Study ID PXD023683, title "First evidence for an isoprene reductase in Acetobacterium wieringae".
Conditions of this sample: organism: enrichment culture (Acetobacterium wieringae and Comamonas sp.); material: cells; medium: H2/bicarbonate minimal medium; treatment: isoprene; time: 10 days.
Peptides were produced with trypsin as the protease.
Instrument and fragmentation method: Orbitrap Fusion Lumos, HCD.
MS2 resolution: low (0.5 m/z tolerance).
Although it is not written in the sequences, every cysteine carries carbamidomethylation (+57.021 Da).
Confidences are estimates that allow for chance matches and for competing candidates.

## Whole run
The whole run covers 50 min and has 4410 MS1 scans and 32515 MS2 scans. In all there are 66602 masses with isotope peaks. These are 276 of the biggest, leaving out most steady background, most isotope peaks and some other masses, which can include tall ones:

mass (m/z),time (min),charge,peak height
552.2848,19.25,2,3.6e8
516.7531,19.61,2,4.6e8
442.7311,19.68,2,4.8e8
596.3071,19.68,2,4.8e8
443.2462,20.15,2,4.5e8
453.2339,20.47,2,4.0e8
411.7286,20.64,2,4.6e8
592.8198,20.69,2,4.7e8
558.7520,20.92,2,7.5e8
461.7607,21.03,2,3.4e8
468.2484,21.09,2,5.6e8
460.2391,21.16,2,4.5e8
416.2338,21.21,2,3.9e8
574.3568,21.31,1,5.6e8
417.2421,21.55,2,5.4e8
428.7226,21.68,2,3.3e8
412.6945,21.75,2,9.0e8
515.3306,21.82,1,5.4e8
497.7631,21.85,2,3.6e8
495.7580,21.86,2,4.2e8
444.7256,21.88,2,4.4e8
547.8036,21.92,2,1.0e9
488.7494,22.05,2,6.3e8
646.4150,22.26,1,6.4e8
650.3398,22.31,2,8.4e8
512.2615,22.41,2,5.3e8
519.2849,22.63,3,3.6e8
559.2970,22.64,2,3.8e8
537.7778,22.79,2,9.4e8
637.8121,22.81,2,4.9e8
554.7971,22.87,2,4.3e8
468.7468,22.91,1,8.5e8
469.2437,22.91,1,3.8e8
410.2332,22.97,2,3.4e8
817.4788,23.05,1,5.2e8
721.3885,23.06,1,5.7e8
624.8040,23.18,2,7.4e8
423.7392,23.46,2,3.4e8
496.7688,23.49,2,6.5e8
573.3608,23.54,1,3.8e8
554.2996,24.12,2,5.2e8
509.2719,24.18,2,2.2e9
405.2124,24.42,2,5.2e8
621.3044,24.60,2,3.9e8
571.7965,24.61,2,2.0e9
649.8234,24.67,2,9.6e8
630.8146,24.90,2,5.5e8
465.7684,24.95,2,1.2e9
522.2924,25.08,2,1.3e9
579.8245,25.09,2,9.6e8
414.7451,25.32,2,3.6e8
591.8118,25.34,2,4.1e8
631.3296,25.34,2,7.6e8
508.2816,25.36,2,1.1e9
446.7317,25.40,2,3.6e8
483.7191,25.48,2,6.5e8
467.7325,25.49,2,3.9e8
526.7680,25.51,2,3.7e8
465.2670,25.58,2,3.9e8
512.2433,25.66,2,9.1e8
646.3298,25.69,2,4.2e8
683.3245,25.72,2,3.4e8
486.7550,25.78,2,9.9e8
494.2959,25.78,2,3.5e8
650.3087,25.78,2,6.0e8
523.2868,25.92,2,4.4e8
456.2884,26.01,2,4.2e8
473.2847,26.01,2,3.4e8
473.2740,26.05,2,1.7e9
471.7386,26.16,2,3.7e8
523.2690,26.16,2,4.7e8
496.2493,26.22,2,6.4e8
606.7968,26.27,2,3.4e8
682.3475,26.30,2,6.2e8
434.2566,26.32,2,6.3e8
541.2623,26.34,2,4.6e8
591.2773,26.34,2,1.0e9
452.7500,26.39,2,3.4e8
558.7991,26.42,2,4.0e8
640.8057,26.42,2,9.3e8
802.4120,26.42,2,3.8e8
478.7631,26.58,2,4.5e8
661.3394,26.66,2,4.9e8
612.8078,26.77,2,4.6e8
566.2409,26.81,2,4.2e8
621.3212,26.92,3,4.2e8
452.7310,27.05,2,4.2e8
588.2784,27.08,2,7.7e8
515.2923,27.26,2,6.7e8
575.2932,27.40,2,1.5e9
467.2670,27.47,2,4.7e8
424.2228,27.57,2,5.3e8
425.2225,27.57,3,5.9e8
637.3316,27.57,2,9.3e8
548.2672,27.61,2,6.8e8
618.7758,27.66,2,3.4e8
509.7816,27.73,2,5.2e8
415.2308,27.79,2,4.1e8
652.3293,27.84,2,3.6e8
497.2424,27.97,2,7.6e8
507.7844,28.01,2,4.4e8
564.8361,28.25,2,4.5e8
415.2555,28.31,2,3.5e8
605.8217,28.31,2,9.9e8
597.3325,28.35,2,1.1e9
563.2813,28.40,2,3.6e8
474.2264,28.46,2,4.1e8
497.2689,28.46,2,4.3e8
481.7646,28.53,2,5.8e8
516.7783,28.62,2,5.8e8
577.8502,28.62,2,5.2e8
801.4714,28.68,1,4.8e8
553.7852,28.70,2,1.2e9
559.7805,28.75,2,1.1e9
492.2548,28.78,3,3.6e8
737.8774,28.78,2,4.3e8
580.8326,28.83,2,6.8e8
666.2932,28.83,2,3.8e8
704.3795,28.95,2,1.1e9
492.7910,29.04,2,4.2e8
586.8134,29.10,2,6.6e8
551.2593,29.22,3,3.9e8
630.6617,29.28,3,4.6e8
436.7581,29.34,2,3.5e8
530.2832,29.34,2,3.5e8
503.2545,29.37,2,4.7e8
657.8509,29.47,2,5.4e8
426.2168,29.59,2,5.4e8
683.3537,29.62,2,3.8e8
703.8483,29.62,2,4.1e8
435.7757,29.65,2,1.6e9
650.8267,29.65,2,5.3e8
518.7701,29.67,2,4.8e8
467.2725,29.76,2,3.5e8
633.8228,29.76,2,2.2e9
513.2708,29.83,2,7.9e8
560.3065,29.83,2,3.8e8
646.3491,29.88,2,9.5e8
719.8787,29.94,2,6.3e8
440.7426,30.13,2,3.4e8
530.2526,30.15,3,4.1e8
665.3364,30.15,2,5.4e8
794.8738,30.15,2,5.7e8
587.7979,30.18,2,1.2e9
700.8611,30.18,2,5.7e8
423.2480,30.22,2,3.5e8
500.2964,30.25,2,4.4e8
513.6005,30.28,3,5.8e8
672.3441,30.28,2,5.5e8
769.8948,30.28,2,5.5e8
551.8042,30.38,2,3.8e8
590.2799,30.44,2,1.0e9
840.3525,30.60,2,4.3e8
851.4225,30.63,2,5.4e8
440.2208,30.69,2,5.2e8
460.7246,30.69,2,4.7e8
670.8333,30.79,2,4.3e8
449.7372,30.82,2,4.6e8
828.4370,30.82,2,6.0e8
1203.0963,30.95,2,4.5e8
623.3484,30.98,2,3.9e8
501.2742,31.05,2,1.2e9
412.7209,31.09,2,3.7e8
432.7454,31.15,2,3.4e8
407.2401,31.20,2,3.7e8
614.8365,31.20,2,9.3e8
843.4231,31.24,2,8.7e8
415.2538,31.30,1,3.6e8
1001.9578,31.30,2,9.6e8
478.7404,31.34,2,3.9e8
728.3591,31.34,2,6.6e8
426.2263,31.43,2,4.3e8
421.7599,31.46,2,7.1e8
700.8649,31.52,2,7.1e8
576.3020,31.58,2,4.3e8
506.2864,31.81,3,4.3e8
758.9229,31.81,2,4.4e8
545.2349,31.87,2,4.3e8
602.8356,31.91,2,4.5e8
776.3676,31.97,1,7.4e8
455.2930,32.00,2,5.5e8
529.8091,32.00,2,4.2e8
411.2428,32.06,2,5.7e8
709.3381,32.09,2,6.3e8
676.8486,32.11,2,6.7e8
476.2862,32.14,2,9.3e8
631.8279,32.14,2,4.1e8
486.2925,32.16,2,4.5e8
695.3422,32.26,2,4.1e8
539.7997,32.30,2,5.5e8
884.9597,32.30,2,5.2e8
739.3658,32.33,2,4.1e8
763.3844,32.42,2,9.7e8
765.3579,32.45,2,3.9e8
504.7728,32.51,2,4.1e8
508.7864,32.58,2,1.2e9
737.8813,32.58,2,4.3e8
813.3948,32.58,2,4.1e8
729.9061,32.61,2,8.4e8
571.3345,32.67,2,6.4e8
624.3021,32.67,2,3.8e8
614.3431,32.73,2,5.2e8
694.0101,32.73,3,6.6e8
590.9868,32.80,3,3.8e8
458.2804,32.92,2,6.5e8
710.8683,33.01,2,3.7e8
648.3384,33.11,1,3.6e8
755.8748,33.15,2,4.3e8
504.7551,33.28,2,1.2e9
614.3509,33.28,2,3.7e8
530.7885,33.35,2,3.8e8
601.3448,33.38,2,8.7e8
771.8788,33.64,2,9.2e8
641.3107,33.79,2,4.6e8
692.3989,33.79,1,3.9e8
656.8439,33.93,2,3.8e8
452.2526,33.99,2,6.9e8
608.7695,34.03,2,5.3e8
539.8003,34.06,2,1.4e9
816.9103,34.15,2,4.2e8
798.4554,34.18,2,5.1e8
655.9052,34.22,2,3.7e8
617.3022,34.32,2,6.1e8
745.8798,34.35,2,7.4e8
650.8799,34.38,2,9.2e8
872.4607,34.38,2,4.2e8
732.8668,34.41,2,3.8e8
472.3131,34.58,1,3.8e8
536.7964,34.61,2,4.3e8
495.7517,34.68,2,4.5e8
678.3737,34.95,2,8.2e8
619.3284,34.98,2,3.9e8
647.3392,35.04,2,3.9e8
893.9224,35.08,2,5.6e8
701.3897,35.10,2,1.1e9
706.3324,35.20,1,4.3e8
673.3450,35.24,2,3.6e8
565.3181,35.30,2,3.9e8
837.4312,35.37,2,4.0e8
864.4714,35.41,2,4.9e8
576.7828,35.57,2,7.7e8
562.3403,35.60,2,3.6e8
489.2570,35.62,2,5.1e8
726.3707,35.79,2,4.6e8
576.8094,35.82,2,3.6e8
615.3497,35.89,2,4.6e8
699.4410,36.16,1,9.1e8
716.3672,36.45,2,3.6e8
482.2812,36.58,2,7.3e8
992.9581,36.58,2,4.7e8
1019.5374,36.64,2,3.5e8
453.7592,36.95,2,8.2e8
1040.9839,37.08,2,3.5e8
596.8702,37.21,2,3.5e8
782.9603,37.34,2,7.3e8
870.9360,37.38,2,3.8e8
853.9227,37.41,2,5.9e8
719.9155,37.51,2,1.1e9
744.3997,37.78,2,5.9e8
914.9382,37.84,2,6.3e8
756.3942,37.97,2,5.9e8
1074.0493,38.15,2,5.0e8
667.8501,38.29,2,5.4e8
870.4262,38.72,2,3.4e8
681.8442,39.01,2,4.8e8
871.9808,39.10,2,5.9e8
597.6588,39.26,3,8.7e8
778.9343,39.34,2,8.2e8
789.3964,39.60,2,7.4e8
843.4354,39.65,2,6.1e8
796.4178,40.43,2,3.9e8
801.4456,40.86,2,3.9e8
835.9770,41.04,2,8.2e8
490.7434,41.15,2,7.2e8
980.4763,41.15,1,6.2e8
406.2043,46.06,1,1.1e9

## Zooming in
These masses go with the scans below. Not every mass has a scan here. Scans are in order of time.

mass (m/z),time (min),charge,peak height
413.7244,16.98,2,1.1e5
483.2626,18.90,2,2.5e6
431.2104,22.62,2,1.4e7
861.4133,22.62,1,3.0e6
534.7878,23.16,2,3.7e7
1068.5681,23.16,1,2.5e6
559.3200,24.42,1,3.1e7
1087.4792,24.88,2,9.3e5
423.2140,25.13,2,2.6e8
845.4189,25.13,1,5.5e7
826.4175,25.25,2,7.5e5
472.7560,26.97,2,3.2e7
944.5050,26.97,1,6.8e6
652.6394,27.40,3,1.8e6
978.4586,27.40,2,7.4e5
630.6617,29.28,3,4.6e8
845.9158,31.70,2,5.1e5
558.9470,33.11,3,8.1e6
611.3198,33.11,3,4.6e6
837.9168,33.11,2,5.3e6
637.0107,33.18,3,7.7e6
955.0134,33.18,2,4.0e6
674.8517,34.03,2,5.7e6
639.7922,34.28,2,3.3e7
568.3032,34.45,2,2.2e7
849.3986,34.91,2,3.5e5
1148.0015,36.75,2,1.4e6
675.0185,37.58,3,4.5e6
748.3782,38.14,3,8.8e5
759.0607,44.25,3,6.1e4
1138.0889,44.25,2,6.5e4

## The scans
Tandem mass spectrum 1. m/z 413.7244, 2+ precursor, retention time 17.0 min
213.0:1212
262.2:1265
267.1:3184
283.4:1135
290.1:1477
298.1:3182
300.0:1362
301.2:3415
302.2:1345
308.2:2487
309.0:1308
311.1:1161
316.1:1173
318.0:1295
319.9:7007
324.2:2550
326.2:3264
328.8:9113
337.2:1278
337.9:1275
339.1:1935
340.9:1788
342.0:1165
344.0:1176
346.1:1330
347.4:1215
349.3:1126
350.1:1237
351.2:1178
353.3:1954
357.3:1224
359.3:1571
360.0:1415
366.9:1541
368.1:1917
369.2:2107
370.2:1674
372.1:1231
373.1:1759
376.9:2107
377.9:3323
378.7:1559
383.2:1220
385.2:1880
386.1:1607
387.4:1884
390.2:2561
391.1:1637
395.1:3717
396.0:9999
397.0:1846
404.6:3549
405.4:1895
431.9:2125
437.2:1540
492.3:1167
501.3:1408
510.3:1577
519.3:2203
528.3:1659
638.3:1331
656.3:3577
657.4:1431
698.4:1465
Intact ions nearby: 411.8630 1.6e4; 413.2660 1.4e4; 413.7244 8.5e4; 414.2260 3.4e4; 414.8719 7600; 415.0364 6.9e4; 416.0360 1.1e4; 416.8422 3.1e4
Assignment: GLHEKDK 99%
Marked peaks:
262.2: y2
290.1: b3-H2O
308.2: b3
328.8: y5^2+
390.2: y3
404.6: prec-H2O^2+
437.2: b4
519.3: y4
656.3: y5
657.4: y5 13C

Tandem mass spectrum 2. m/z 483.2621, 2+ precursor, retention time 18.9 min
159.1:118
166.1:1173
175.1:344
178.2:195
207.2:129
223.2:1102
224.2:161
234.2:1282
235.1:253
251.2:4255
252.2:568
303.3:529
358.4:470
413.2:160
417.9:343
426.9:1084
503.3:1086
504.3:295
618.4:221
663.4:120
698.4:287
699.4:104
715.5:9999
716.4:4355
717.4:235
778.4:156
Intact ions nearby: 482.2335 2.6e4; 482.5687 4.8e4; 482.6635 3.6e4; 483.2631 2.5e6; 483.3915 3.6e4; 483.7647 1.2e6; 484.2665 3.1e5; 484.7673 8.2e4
Assignment: LHPDAEKR 99%
Marked peaks:
175.1: y1
223.2: a2
234.2: b2-NH3
251.2: b2
303.3: y2
358.4: y6^2+
417.9: y7-H2O^2+
426.9: y7^2+
503.3: y4
504.3: y4 13C
618.4: y5
663.4: b6
698.4: y6-NH3
699.4: y6-NH3 13C
715.5: y6
716.4: y6 13C

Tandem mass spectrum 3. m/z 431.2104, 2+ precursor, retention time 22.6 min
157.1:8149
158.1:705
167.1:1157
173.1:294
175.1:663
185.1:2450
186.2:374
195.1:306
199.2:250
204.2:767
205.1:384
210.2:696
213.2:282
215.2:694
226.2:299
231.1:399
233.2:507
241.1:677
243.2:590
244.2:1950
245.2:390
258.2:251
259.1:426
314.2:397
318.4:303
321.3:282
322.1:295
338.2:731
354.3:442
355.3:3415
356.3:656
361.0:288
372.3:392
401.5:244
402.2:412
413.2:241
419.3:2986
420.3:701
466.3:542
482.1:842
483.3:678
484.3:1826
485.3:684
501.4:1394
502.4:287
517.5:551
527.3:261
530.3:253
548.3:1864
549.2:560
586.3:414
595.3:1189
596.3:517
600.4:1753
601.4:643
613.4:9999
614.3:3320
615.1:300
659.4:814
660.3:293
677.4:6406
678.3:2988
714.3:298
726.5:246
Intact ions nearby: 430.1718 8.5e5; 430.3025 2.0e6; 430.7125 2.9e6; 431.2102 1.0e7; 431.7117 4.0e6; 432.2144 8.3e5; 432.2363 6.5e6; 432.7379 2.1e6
Assignment: AIEEPM[+15.9949]R 99%
Marked peaks:
157.1: a2 or y1-H2O
167.1: b2-H2O
175.1: y1
185.1: b2
314.2: b3
322.1: y2
402.2: y3-NH3
419.3: y3
420.3: y3 13C
530.3: y4-H2O
548.3: y4
549.2: y4 13C
659.4: y5-H2O or a6
677.4: y5
678.3: y5 13C

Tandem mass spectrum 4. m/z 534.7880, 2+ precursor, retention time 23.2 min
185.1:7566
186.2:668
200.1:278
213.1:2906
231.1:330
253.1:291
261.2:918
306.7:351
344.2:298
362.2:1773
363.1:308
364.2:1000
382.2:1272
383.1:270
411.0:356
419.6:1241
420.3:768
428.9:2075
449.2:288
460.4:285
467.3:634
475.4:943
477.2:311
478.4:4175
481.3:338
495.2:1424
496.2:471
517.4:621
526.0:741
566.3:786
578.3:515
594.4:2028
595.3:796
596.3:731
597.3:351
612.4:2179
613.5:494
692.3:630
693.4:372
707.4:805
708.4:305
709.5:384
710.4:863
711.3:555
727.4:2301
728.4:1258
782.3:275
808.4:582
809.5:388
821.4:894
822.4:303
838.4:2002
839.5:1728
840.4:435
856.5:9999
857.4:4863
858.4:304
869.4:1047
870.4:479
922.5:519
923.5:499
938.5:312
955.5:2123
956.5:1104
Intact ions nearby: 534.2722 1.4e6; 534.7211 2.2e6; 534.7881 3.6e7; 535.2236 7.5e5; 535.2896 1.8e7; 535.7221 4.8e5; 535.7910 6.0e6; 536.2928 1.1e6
Assignment: LVEDHITNK 99%
Marked peaks:
185.1: a2
213.1: b2
261.2: y2
306.7: y5^2+
344.2: y3-H2O
362.2: y3
363.1: y3 13C
364.2: y6^2+
428.9: y7^2+
475.4: y4
478.4: y8^2+
566.3: a5
594.4: b5
612.4: y5
613.5: y5 13C
707.4: b6
708.4: b6 13C
709.5: y6-H2O
710.4: y6-NH3
727.4: y6
728.4: y6 13C
808.4: b7
809.5: b7 13C
838.4: y7-H2O
856.5: y7
857.4: y7 13C
922.5: b8
938.5: y8-NH3
955.5: y8
956.5: y8 13C

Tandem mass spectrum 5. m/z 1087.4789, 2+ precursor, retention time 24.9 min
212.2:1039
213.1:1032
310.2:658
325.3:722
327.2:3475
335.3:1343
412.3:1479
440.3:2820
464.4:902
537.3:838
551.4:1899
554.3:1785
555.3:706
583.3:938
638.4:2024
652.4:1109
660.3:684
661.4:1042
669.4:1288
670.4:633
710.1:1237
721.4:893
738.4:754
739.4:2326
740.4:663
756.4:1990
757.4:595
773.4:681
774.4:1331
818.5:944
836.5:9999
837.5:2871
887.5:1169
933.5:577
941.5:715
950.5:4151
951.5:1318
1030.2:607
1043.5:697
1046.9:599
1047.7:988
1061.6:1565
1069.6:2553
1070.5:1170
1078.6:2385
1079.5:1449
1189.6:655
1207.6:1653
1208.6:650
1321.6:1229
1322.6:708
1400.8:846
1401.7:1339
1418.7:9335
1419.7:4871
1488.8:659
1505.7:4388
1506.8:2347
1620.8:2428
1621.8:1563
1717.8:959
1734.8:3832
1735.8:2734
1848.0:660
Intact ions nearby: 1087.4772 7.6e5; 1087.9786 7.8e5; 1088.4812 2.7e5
Assignment: DPNLNDSPNEQNPTSSESTK 99%
Marked peaks:
213.1: b2
310.2: b3-NH3
327.2: b3
335.3: y3
412.3: a4
440.3: b4
464.4: y4
537.3: b5-NH3
551.4: y5
554.3: b5
555.3: b5 13C
638.4: y6
652.4: b6-NH3
661.4: y12^2+
669.4: b6
670.4: b6 13C
710.1: y13^2+
721.4: y7-H2O
738.4: b7-H2O
739.4: y7 or b7-NH3
756.4: b7
757.4: b7 13C
818.5: y8-H2O
836.5: y8
837.5: y8 13C
933.5: y9-NH3
950.5: y9
951.5: y9 13C
1030.2: y19^2+
1061.6: y10-NH3
1189.6: y11-H2O
1207.6: y11
1208.6: y11 13C
1321.6: y12
1322.6: y12 13C
1400.8: y13-H2O
1401.7: y13-NH3
1418.7: y13
1419.7: y13 13C
1488.8: y14-NH3
1505.7: y14
1506.8: y14 13C
1620.8: y15
1621.8: y15 13C
1717.8: y16-NH3
1734.8: y16
1735.8: y16 13C
1848.0: y17

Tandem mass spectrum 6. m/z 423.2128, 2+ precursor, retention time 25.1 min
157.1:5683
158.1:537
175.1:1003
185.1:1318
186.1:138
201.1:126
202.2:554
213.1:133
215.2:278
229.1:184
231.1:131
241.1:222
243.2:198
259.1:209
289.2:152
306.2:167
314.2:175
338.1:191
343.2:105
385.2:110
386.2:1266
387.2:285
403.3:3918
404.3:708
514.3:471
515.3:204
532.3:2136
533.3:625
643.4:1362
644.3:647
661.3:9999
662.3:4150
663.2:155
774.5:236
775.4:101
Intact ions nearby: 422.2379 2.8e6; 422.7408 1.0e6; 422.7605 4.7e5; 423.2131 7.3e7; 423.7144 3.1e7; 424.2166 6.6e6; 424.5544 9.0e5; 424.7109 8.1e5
Against scan 3, the neutral mass is about 16.00 Da lighter. Shared peaks include that scan's b2 and y1. Moved by the same mass: that scan's y2 to 306.2, y3 to 403.3, y4 to 532.3, y5 to 661.3.
Assignment: AIEEPMR 99%
Marked peaks:
157.1: a2 or y1-H2O
175.1: y1
185.1: b2
306.2: y2
386.2: y3-NH3
387.2: y3-NH3 13C
403.3: y3
404.3: y3 13C
514.3: y4-H2O
532.3: y4
533.3: y4 13C
643.4: y5-H2O or a6
661.3: y5
662.3: y5 13C
774.5: y6
775.4: y6 13C

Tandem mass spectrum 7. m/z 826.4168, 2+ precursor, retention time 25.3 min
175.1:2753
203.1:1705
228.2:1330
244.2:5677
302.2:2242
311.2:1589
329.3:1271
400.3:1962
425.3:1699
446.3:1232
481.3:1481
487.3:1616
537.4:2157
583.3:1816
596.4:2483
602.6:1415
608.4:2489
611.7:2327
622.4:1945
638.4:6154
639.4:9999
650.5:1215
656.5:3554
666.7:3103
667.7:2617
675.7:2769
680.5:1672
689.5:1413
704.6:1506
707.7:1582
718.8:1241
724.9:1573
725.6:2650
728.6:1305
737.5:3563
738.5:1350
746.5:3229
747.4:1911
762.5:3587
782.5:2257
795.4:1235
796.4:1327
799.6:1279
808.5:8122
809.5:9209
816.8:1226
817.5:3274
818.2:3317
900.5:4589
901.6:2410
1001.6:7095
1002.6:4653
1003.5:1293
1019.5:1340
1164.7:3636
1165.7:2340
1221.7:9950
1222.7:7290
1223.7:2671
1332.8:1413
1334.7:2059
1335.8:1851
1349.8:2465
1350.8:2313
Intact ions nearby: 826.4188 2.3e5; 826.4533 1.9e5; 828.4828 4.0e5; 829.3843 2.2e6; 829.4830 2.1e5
Assignment: SDVQGYTYVTHRPK selected as M+1 99%
Marked peaks:
175.1: a2
203.1: b2
244.2: y2
302.2: b3
400.3: y3
487.3: b5
537.4: y4
622.4: a6
638.4: y5
704.6: b12^2+
724.9: y12^2+
737.5: y6
738.5: y6 13C
782.5: y13^2+
816.8: prec-H2O^2+
900.5: y7
901.6: y7 13C
1001.6: y8
1002.6: y8 13C
1164.7: y9
1165.7: y9 13C
1221.7: y10
1222.7: y10 13C
1349.8: y11
1350.8: y11 13C

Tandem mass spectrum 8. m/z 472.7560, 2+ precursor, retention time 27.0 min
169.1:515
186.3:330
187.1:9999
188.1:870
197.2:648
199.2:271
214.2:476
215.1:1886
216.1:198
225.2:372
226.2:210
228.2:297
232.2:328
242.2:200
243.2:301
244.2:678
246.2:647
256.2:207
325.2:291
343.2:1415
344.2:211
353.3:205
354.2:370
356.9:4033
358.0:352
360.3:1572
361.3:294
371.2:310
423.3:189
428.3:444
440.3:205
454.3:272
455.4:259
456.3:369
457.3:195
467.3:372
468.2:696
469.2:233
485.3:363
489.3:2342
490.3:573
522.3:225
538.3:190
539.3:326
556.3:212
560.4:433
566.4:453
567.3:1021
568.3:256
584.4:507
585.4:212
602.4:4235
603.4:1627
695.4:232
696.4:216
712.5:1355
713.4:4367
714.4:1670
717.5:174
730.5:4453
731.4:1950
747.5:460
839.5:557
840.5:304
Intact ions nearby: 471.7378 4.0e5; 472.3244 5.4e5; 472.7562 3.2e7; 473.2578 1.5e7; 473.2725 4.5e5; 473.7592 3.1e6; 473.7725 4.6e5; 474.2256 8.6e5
Assignment: DVQLENVK 90%
Marked peaks:
187.1: a2
197.2: b2-H2O
215.1: b2
228.2: y2-H2O
246.2: y2
325.2: b3-H2O
343.2: b3
356.9: y6-H2O^2+
360.3: y3
361.3: y3 13C
428.3: a4
456.3: b4
489.3: y4
490.3: y4 13C
567.3: b5-H2O
584.4: y5-H2O
602.4: y5
603.4: y5 13C
712.5: y6-H2O
713.4: y6-NH3
714.4: y6-NH3 13C
730.5: y6
731.4: y6 13C

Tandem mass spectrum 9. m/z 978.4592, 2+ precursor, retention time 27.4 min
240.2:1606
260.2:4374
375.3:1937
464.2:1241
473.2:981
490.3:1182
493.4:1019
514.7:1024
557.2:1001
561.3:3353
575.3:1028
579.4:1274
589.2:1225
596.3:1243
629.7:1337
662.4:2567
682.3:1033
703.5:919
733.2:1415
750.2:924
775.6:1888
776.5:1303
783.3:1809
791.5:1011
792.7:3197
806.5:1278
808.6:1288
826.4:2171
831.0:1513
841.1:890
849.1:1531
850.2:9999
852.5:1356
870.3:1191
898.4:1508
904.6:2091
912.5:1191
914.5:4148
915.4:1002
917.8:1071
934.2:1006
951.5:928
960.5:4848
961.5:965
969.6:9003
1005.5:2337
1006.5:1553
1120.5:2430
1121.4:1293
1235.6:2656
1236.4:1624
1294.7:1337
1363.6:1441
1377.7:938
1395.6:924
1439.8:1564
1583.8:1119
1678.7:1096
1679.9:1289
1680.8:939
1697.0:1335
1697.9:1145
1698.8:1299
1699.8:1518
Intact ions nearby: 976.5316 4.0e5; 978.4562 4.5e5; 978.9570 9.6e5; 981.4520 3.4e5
Assignment: EKN[+0.9840]GYKDDTELTADDLK 98%
Marked peaks:
240.2: b2-H2O
260.2: y2
375.3: y3
473.2: y4-NH3
490.3: y4
561.3: y5
575.3: b5-H2O
662.4: y6
682.3: y12^2+
703.5: b6-H2O
775.6: y7
791.5: b14^2+
792.7: y14^2+
850.2: y15^2+
904.6: y8
951.5: b8
969.6: prec-H2O^2+
1005.5: y9
1006.5: y9 13C
1120.5: y10
1121.4: y10 13C
1235.6: y11
1236.4: y11 13C
1294.7: b11
1363.6: y12
1377.7: b12-H2O
1395.6: b12
1583.8: y14
1678.7: b15-H2O
1679.9: b15-NH3
1680.8: b15-NH3 13C
1698.8: y15
1699.8: y15 13C

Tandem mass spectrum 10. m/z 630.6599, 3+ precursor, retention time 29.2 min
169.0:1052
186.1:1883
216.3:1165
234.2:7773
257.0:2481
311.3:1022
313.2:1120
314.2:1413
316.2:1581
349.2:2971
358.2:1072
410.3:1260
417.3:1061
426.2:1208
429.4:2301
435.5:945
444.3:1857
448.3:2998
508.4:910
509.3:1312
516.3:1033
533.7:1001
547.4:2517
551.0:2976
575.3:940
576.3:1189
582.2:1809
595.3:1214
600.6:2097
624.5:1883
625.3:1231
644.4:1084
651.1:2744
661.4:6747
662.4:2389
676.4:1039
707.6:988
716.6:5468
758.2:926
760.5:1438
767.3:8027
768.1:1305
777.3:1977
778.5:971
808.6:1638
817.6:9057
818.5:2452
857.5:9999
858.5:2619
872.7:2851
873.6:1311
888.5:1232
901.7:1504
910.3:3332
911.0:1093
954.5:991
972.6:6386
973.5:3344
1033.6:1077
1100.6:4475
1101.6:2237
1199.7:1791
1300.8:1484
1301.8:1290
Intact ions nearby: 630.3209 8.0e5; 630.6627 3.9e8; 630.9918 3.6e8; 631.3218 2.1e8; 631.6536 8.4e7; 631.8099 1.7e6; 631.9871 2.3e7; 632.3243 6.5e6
Assignment: no confident match

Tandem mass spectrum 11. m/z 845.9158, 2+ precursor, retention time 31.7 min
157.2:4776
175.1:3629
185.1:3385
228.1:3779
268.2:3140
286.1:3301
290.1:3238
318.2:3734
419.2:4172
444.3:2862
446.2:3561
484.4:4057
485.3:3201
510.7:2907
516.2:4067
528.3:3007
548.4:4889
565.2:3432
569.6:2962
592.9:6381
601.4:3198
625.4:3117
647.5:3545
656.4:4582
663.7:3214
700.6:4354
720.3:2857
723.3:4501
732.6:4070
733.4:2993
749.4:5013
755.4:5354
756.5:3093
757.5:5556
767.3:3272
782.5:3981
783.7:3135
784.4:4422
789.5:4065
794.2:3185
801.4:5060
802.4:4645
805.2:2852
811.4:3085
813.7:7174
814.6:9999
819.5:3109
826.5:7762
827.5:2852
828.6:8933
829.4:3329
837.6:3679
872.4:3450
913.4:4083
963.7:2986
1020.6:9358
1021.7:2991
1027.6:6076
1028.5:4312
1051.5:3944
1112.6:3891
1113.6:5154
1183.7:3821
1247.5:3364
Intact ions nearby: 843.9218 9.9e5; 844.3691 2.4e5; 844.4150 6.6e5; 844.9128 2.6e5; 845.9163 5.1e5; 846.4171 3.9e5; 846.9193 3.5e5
Assignment: INSEYGHAVGDILM[+15.9949]R 99%
Marked peaks:
157.2: y1-H2O
175.1: y1
228.1: b2
444.3: b4
548.4: y4
720.3: y6
732.6: y13^2+
789.5: y14^2+
801.4: b7
819.5: y7
872.4: b8
1027.6: y9
1247.5: y11

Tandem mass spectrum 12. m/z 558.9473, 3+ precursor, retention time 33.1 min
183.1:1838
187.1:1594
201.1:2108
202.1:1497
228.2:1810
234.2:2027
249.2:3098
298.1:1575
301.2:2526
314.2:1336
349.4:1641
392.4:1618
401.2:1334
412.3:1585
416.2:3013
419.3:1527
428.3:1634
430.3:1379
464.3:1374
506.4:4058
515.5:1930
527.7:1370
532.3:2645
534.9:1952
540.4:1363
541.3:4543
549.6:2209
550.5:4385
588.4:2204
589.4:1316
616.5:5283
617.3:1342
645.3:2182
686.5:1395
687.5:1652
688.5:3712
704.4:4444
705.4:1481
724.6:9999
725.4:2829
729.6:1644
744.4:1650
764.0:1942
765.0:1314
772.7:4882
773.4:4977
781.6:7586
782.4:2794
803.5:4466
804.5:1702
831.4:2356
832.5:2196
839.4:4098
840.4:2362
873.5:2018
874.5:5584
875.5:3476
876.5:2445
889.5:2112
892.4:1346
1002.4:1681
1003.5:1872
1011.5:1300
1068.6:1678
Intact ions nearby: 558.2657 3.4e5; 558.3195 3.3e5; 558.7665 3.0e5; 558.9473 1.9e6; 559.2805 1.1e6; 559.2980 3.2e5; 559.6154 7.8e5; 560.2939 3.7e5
Against scan 11, this peptide measures about 16.00 Da lighter. Shared peaks include that scan's b2. Shifted by that mass, divided by the ion's charge: that scan's y4 to 532.3, y6 to 704.4, y7 to 803.5, y9 to 1011.5, y13^2+ to 724.6.
Assignment: INSEYGHAVGDILMR 99%
Marked peaks:
228.2: b2
298.1: b3-NH3
392.4: b7-H2O^2+
401.2: b7^2+ or y3-H2O
419.3: y3
506.4: y9^2+
532.3: y4
534.9: y10^2+
616.5: y11^2+
704.4: y6
705.4: y6 13C
724.6: y13^2+
781.6: y14^2+
803.5: y7
804.5: y7 13C
874.5: y8
875.5: y8 13C
1011.5: y9
1068.6: y10

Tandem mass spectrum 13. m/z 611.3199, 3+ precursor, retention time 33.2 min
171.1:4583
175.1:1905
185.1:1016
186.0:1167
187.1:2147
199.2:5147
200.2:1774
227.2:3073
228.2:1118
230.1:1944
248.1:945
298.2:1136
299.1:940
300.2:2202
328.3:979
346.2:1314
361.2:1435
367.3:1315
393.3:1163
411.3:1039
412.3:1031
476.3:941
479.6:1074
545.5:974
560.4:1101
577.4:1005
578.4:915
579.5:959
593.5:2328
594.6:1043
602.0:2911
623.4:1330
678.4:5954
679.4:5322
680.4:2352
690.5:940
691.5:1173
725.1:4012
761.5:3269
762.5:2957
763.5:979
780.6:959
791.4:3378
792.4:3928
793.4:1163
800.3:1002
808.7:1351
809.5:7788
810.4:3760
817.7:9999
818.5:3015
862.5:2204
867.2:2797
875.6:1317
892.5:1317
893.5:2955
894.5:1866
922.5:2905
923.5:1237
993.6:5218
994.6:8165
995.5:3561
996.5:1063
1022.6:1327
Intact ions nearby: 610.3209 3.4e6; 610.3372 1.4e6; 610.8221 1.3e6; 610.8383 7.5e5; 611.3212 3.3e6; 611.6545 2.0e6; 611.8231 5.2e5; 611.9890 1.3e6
Assignment: VVGQMEEGLKGIDDITK 80%
Marked peaks:
171.1: a2
199.2: b2
248.1: y2
361.2: y3
367.3: b4-NH3
476.3: y4
545.5: y15^3+
725.1: y13^2+
761.5: y7
817.7: y15^2+
867.2: y16^2+

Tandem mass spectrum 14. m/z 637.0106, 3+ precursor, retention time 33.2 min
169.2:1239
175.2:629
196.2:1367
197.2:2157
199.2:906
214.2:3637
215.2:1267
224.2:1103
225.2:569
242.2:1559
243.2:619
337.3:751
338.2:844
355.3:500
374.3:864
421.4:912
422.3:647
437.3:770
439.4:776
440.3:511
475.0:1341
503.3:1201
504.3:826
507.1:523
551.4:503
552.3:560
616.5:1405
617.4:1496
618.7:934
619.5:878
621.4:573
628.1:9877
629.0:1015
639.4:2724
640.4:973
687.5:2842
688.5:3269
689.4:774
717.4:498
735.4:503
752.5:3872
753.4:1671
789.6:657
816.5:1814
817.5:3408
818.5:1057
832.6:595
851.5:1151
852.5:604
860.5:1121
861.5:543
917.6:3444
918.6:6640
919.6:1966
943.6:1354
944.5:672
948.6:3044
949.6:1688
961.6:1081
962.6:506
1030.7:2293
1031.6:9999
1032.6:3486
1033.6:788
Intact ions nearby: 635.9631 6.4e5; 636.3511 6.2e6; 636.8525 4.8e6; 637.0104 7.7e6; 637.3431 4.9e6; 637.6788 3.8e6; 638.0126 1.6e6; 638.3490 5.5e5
Assignment: IIAEHGPAATPVLSDYVR 99%
Marked peaks:
175.2: y1
199.2: a2
214.2: b4^2+
437.3: y3
475.0: y8^2+
552.3: y4
639.4: y5
640.4: y5 13C
735.4: y6-NH3
752.5: y6
753.4: y6 13C
789.6: b8
851.5: y7
852.5: y7 13C
860.5: b9
861.5: b9 13C
943.6: b10-H2O
944.5: b10-H2O 13C
948.6: y8
949.6: y8 13C
961.6: b10
962.6: b10 13C

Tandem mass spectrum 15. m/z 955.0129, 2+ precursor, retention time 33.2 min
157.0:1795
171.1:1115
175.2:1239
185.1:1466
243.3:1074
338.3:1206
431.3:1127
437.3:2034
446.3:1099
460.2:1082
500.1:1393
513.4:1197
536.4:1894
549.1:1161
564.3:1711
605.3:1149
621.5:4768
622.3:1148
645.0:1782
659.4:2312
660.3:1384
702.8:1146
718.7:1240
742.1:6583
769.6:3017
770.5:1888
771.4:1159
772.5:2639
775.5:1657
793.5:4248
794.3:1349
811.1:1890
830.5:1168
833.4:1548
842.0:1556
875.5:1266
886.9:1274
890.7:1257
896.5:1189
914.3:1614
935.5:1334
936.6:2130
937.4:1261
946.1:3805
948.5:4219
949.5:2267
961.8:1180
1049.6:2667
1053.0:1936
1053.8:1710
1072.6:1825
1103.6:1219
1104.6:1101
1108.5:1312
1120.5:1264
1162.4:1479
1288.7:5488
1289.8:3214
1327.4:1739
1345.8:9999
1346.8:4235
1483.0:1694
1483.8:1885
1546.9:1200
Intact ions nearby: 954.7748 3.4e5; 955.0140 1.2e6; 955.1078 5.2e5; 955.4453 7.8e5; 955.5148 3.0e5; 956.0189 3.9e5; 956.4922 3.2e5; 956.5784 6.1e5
The same neutral mass as scan 14, in a different charge state and at about the same time. Shared peaks include that scan's y1, y3 and y8.
Assignment: IIAEHGPAATPVLSDYVR 99%
Marked peaks:
175.2: y1
437.3: y3
536.4: a5
564.3: b5
621.5: b6
645.0: y12^2+
742.1: y14^2+
842.0: y16^2+
946.1: prec-H2O^2+
948.5: y8
949.5: y8 13C
1049.6: y9
1103.6: y10-NH3
1120.5: y10
1288.7: y12
1289.8: y12 13C
1345.8: y13
1346.8: y13 13C

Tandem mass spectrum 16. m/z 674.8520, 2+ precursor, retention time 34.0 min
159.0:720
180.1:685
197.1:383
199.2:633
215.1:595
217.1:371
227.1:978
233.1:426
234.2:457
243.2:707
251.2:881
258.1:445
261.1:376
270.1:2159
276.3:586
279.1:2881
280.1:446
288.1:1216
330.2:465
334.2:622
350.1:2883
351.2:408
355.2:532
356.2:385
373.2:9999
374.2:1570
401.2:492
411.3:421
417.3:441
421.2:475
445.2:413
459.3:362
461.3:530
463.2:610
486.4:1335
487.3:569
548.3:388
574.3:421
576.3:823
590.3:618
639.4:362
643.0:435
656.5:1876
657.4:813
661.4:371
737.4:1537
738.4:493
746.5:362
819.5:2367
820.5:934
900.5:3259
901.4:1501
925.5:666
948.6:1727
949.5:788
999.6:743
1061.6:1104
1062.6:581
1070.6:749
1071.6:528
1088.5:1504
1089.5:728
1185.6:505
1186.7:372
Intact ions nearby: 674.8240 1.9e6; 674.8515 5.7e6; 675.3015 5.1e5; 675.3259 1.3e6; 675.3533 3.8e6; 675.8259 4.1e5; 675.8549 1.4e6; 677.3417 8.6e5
Assignment: ASELEYGLIPEK 99%
Marked peaks:
159.0: b2
258.1: y2-H2O
270.1: b3-H2O
276.3: y2
288.1: b3
355.2: y3-H2O
373.2: y3
374.2: y3 13C
401.2: b4
486.4: y4
487.3: y4 13C
656.5: y6
657.4: y6 13C
819.5: y7
820.5: y7 13C
948.6: y8
949.5: y8 13C
1061.6: y9
1062.6: y9 13C

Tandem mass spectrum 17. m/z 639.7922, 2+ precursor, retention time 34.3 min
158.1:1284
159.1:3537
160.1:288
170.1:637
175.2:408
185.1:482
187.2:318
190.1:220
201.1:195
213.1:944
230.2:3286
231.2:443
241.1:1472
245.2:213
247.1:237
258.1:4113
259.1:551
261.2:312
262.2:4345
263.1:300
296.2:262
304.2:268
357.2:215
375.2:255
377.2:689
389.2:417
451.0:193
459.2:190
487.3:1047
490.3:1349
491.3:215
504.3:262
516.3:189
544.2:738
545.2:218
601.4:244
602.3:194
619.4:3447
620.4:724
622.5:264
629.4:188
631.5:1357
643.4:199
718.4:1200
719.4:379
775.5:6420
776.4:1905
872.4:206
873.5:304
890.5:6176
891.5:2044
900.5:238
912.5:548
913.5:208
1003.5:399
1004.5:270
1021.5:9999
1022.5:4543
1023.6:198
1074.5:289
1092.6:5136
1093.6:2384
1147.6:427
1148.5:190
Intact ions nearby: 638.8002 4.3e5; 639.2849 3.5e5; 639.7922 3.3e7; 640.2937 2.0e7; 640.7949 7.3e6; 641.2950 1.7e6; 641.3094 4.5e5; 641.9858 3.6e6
Assignment: WAMDGVELDSR 99%
Marked peaks:
158.1: y1-NH3
175.2: y1
230.2: a2
241.1: b2-NH3
245.2: y2-NH3
258.1: b2
262.2: y2
377.2: y3
389.2: b3
487.3: b4-NH3
490.3: y4
491.3: y4 13C
504.3: b4
601.4: y5-H2O
619.4: y5
620.4: y5 13C
718.4: y6
719.4: y6 13C
775.5: y7
776.4: y7 13C
872.4: y8-H2O
873.5: y8-NH3
890.5: y8
891.5: y8 13C
1003.5: y9-H2O
1021.5: y9
1022.5: y9 13C
1074.5: y10-H2O
1092.6: y10
1093.6: y10 13C

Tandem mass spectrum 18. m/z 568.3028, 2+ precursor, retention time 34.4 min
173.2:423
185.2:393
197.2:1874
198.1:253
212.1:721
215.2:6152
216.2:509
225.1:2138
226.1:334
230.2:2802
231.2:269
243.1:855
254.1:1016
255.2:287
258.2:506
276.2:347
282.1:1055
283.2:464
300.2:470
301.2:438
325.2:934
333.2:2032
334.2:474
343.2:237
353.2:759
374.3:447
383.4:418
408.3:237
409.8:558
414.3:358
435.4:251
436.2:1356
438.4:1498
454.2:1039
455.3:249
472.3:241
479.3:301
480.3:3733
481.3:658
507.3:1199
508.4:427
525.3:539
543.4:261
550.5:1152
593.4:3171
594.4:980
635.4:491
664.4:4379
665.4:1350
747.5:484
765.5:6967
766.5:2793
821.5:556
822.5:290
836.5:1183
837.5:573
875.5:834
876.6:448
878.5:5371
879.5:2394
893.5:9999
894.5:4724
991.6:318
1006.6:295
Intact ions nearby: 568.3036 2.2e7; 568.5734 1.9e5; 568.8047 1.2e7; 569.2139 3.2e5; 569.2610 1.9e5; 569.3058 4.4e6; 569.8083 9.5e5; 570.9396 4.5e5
Assignment: ELGATALFGEK 99%
Marked peaks:
215.2: a2
225.1: b2-H2O
243.1: b2
258.2: y2-H2O
276.2: y2
282.1: b3-H2O
300.2: b3
333.2: y3
343.2: a4
353.2: b4-H2O
383.4: y7^2+
438.4: y9-H2O^2+
454.2: b5-H2O
455.3: b5-H2O 13C
472.3: b5
480.3: y4
481.3: y4 13C
525.3: b6-H2O
543.4: b6
593.4: y5
594.4: y5 13C
664.4: y6
665.4: y6 13C
747.5: y7-H2O
765.5: y7
766.5: y7 13C
836.5: y8
837.5: y8 13C
875.5: y9-H2O
893.5: y9
894.5: y9 13C
1006.6: y10

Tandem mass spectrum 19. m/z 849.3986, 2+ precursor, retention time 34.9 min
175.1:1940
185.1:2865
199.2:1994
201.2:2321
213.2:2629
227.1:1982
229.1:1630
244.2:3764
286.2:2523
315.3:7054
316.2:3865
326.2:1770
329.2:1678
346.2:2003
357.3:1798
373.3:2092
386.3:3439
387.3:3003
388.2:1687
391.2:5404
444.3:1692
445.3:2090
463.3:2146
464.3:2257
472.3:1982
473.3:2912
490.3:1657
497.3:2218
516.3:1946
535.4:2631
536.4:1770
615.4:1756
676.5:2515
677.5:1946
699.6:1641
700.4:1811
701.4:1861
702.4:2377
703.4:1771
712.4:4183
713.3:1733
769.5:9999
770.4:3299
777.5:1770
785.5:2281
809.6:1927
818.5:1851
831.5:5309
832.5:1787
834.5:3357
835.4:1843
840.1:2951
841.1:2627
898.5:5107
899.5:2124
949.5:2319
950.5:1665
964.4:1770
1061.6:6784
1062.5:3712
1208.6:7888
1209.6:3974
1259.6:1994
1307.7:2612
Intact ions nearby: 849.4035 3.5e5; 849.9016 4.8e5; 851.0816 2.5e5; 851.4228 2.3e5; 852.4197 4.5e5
Assignment: QDFVFYEGPPTANGR 99%
Marked peaks:
175.1: y1
227.1: b2-NH3
244.2: b2
329.2: y3-NH3
346.2: y3
391.2: b3
472.3: b4-H2O
473.3: b4-NH3
490.3: b4
615.4: y6
712.4: y7
713.3: y7 13C
769.5: y8
770.4: y8 13C
785.5: y14^2+
898.5: y9
899.5: y9 13C
1061.6: y10
1062.5: y10 13C
1208.6: y11
1209.6: y11 13C
1307.7: y12

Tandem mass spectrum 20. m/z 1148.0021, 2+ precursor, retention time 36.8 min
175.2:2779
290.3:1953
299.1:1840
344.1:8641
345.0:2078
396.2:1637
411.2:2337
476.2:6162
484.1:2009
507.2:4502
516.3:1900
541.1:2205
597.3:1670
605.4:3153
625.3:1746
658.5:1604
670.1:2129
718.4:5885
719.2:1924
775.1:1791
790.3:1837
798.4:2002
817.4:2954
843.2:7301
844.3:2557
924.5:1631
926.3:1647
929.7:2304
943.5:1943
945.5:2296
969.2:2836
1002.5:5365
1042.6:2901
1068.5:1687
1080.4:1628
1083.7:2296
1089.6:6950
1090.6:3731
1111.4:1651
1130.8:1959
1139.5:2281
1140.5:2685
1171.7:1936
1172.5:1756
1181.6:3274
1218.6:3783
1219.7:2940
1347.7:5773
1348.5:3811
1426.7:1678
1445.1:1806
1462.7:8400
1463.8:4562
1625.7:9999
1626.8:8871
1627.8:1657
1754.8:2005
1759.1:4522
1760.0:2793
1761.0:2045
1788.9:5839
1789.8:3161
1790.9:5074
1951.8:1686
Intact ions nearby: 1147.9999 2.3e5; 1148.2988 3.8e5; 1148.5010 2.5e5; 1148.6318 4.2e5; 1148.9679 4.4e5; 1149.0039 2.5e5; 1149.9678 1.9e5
Assignment: DDLYYYDEESGQVLESVDR 99%
Marked peaks:
175.2: y1
290.3: y2
344.1: b3
476.2: y4
507.2: b4
605.4: y5
718.4: y6
719.2: y6 13C
817.4: y7
945.5: y8
1002.5: y9
1089.6: y10
1090.6: y10 13C
1218.6: y11
1219.7: y11 13C
1347.7: y12
1348.5: y12 13C
1462.7: y13
1463.8: y13 13C
1625.7: y14
1626.8: y14 13C
1788.9: y15
1789.8: y15 13C
1951.8: y16

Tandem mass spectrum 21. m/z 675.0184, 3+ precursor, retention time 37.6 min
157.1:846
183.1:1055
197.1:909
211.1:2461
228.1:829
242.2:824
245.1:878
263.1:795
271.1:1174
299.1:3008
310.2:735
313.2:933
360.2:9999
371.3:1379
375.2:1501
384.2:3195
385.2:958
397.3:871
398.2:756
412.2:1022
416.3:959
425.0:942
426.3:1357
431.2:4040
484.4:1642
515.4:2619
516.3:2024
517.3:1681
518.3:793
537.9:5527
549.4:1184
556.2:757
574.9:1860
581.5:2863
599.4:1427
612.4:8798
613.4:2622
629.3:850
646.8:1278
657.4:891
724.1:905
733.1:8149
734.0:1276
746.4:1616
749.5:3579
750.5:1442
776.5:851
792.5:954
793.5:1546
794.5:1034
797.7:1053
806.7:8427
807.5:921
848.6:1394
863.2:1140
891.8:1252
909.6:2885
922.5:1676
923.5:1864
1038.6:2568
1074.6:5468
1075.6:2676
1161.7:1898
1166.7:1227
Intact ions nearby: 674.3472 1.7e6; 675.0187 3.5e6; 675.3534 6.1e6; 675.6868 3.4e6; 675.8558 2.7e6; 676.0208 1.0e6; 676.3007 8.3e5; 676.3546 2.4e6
Assignment: AGIGIFN[+0.9840]GMSPEVHPVALGR 95%
Marked peaks:
157.1: y1-H2O
242.2: b3
299.1: b4
375.2: y7^2+
384.2: a5
412.2: b5
416.3: y4
425.0: y8^2+
515.4: y5
537.9: y10^2+
581.5: y11^2+
612.4: y6
613.4: y6 13C
646.8: y12^2+
657.4: b7-NH3
724.1: y14-H2O^2+
733.1: y14^2+
749.5: y7
750.5: y7 13C
806.7: y15^2+
848.6: y8
863.2: y16^2+
891.8: y17^2+
1074.6: y10
1075.6: y10 13C
1161.7: y11

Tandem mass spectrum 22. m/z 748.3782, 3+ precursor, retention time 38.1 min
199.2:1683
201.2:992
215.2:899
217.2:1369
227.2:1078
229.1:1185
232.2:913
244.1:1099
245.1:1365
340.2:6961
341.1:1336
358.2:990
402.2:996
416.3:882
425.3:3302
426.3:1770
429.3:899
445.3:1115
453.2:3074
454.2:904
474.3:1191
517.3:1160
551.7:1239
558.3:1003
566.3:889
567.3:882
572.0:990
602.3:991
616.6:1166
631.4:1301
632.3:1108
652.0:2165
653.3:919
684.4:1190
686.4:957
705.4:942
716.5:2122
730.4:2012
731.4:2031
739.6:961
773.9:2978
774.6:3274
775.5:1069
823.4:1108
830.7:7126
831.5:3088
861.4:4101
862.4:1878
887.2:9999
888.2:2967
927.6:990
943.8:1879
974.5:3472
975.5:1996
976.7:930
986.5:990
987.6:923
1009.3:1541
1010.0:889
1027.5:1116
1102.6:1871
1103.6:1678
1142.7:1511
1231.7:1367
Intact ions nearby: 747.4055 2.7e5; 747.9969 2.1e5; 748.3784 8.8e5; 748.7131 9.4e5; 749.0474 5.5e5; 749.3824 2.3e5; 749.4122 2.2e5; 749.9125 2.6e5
Assignment: EPMLLIDEAEKIDDNTAIGR 99%
Marked peaks:
199.2: a2
215.2: y2-NH3
227.2: b2
232.2: y2
340.2: b3-H2O
358.2: b3
416.3: y4
453.2: b4-H2O
454.2: b4-H2O 13C
517.3: y5
551.7: y10^2+
566.3: b5-H2O
616.6: y11^2+
631.4: y6
652.0: y12^2+
716.5: y13^2+
773.9: y14^2+
830.7: y15^2+
861.4: y8
862.4: y8 13C
887.2: y16^2+
943.8: y17^2+
974.5: y9
975.5: y9 13C
1009.3: y18^2+
1102.6: y10
1231.7: y11

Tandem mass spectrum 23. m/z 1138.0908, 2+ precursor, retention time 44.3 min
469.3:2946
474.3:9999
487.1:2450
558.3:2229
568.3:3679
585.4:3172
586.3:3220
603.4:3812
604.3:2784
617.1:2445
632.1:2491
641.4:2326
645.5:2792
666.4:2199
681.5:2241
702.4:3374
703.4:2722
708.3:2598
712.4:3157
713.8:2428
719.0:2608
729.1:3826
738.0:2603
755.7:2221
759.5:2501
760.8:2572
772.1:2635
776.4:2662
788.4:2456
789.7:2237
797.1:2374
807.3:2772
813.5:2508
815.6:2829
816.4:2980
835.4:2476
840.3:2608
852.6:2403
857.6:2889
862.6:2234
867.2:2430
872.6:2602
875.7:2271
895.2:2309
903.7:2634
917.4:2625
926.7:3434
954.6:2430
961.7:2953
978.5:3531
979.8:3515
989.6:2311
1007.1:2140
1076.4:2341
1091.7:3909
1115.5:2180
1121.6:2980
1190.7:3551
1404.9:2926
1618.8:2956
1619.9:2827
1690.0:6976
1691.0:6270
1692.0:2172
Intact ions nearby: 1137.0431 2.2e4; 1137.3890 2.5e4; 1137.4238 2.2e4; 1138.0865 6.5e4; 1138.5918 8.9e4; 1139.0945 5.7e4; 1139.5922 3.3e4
Assignment: AAENTVADVDVVLYLVEPETK 99%
Marked peaks:
469.3: b5-H2O
474.3: y4
558.3: a6
568.3: b6-H2O
586.3: b6
603.4: y5
645.5: y11^2+
702.4: y6
815.6: y7
895.2: y16^2+
978.5: y8
1091.7: y9
1190.7: y10
1404.9: y12
1618.8: y14
1619.9: y14 13C
1690.0: y15
1691.0: y15 13C

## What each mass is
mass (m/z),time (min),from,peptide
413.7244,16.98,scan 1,GLHEKDK
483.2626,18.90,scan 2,LHPDAEKR
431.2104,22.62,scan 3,AIEEPM[+15.9949]R
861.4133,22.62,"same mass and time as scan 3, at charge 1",AIEEPM[+15.9949]R
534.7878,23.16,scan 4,LVEDHITNK
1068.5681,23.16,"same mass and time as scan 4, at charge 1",LVEDHITNK
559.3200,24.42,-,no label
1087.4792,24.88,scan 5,DPNLNDSPNEQNPTSSESTK
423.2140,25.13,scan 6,AIEEPMR
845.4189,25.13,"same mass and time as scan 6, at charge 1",AIEEPMR
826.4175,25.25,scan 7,SDVQGYTYVTHRPK selected as M+1
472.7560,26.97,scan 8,DVQLENVK
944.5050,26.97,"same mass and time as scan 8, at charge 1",DVQLENVK
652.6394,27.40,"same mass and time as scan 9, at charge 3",EKN[+0.9840]GYKDDTELTADDLK
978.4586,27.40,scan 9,EKN[+0.9840]GYKDDTELTADDLK
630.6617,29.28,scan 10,no label
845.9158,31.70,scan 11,INSEYGHAVGDILM[+15.9949]R
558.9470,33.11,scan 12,INSEYGHAVGDILMR
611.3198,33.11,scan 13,VVGQMEEGLKGIDDITK (uncertain)
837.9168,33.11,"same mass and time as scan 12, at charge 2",INSEYGHAVGDILMR
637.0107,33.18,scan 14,IIAEHGPAATPVLSDYVR
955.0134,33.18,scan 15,IIAEHGPAATPVLSDYVR
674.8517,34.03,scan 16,ASELEYGLIPEK
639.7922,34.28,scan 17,WAMDGVELDSR
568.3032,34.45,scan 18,ELGATALFGEK
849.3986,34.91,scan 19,QDFVFYEGPPTANGR
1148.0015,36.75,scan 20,DDLYYYDEESGQVLESVDR
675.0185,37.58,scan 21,AGIGIFN[+0.9840]GMSPEVHPVALGR
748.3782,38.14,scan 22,EPMLLIDEAEKIDDNTAIGR
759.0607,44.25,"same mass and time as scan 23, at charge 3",AAENTVADVDVVLYLVEPETK
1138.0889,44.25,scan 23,AAENTVADVDVVLYLVEPETK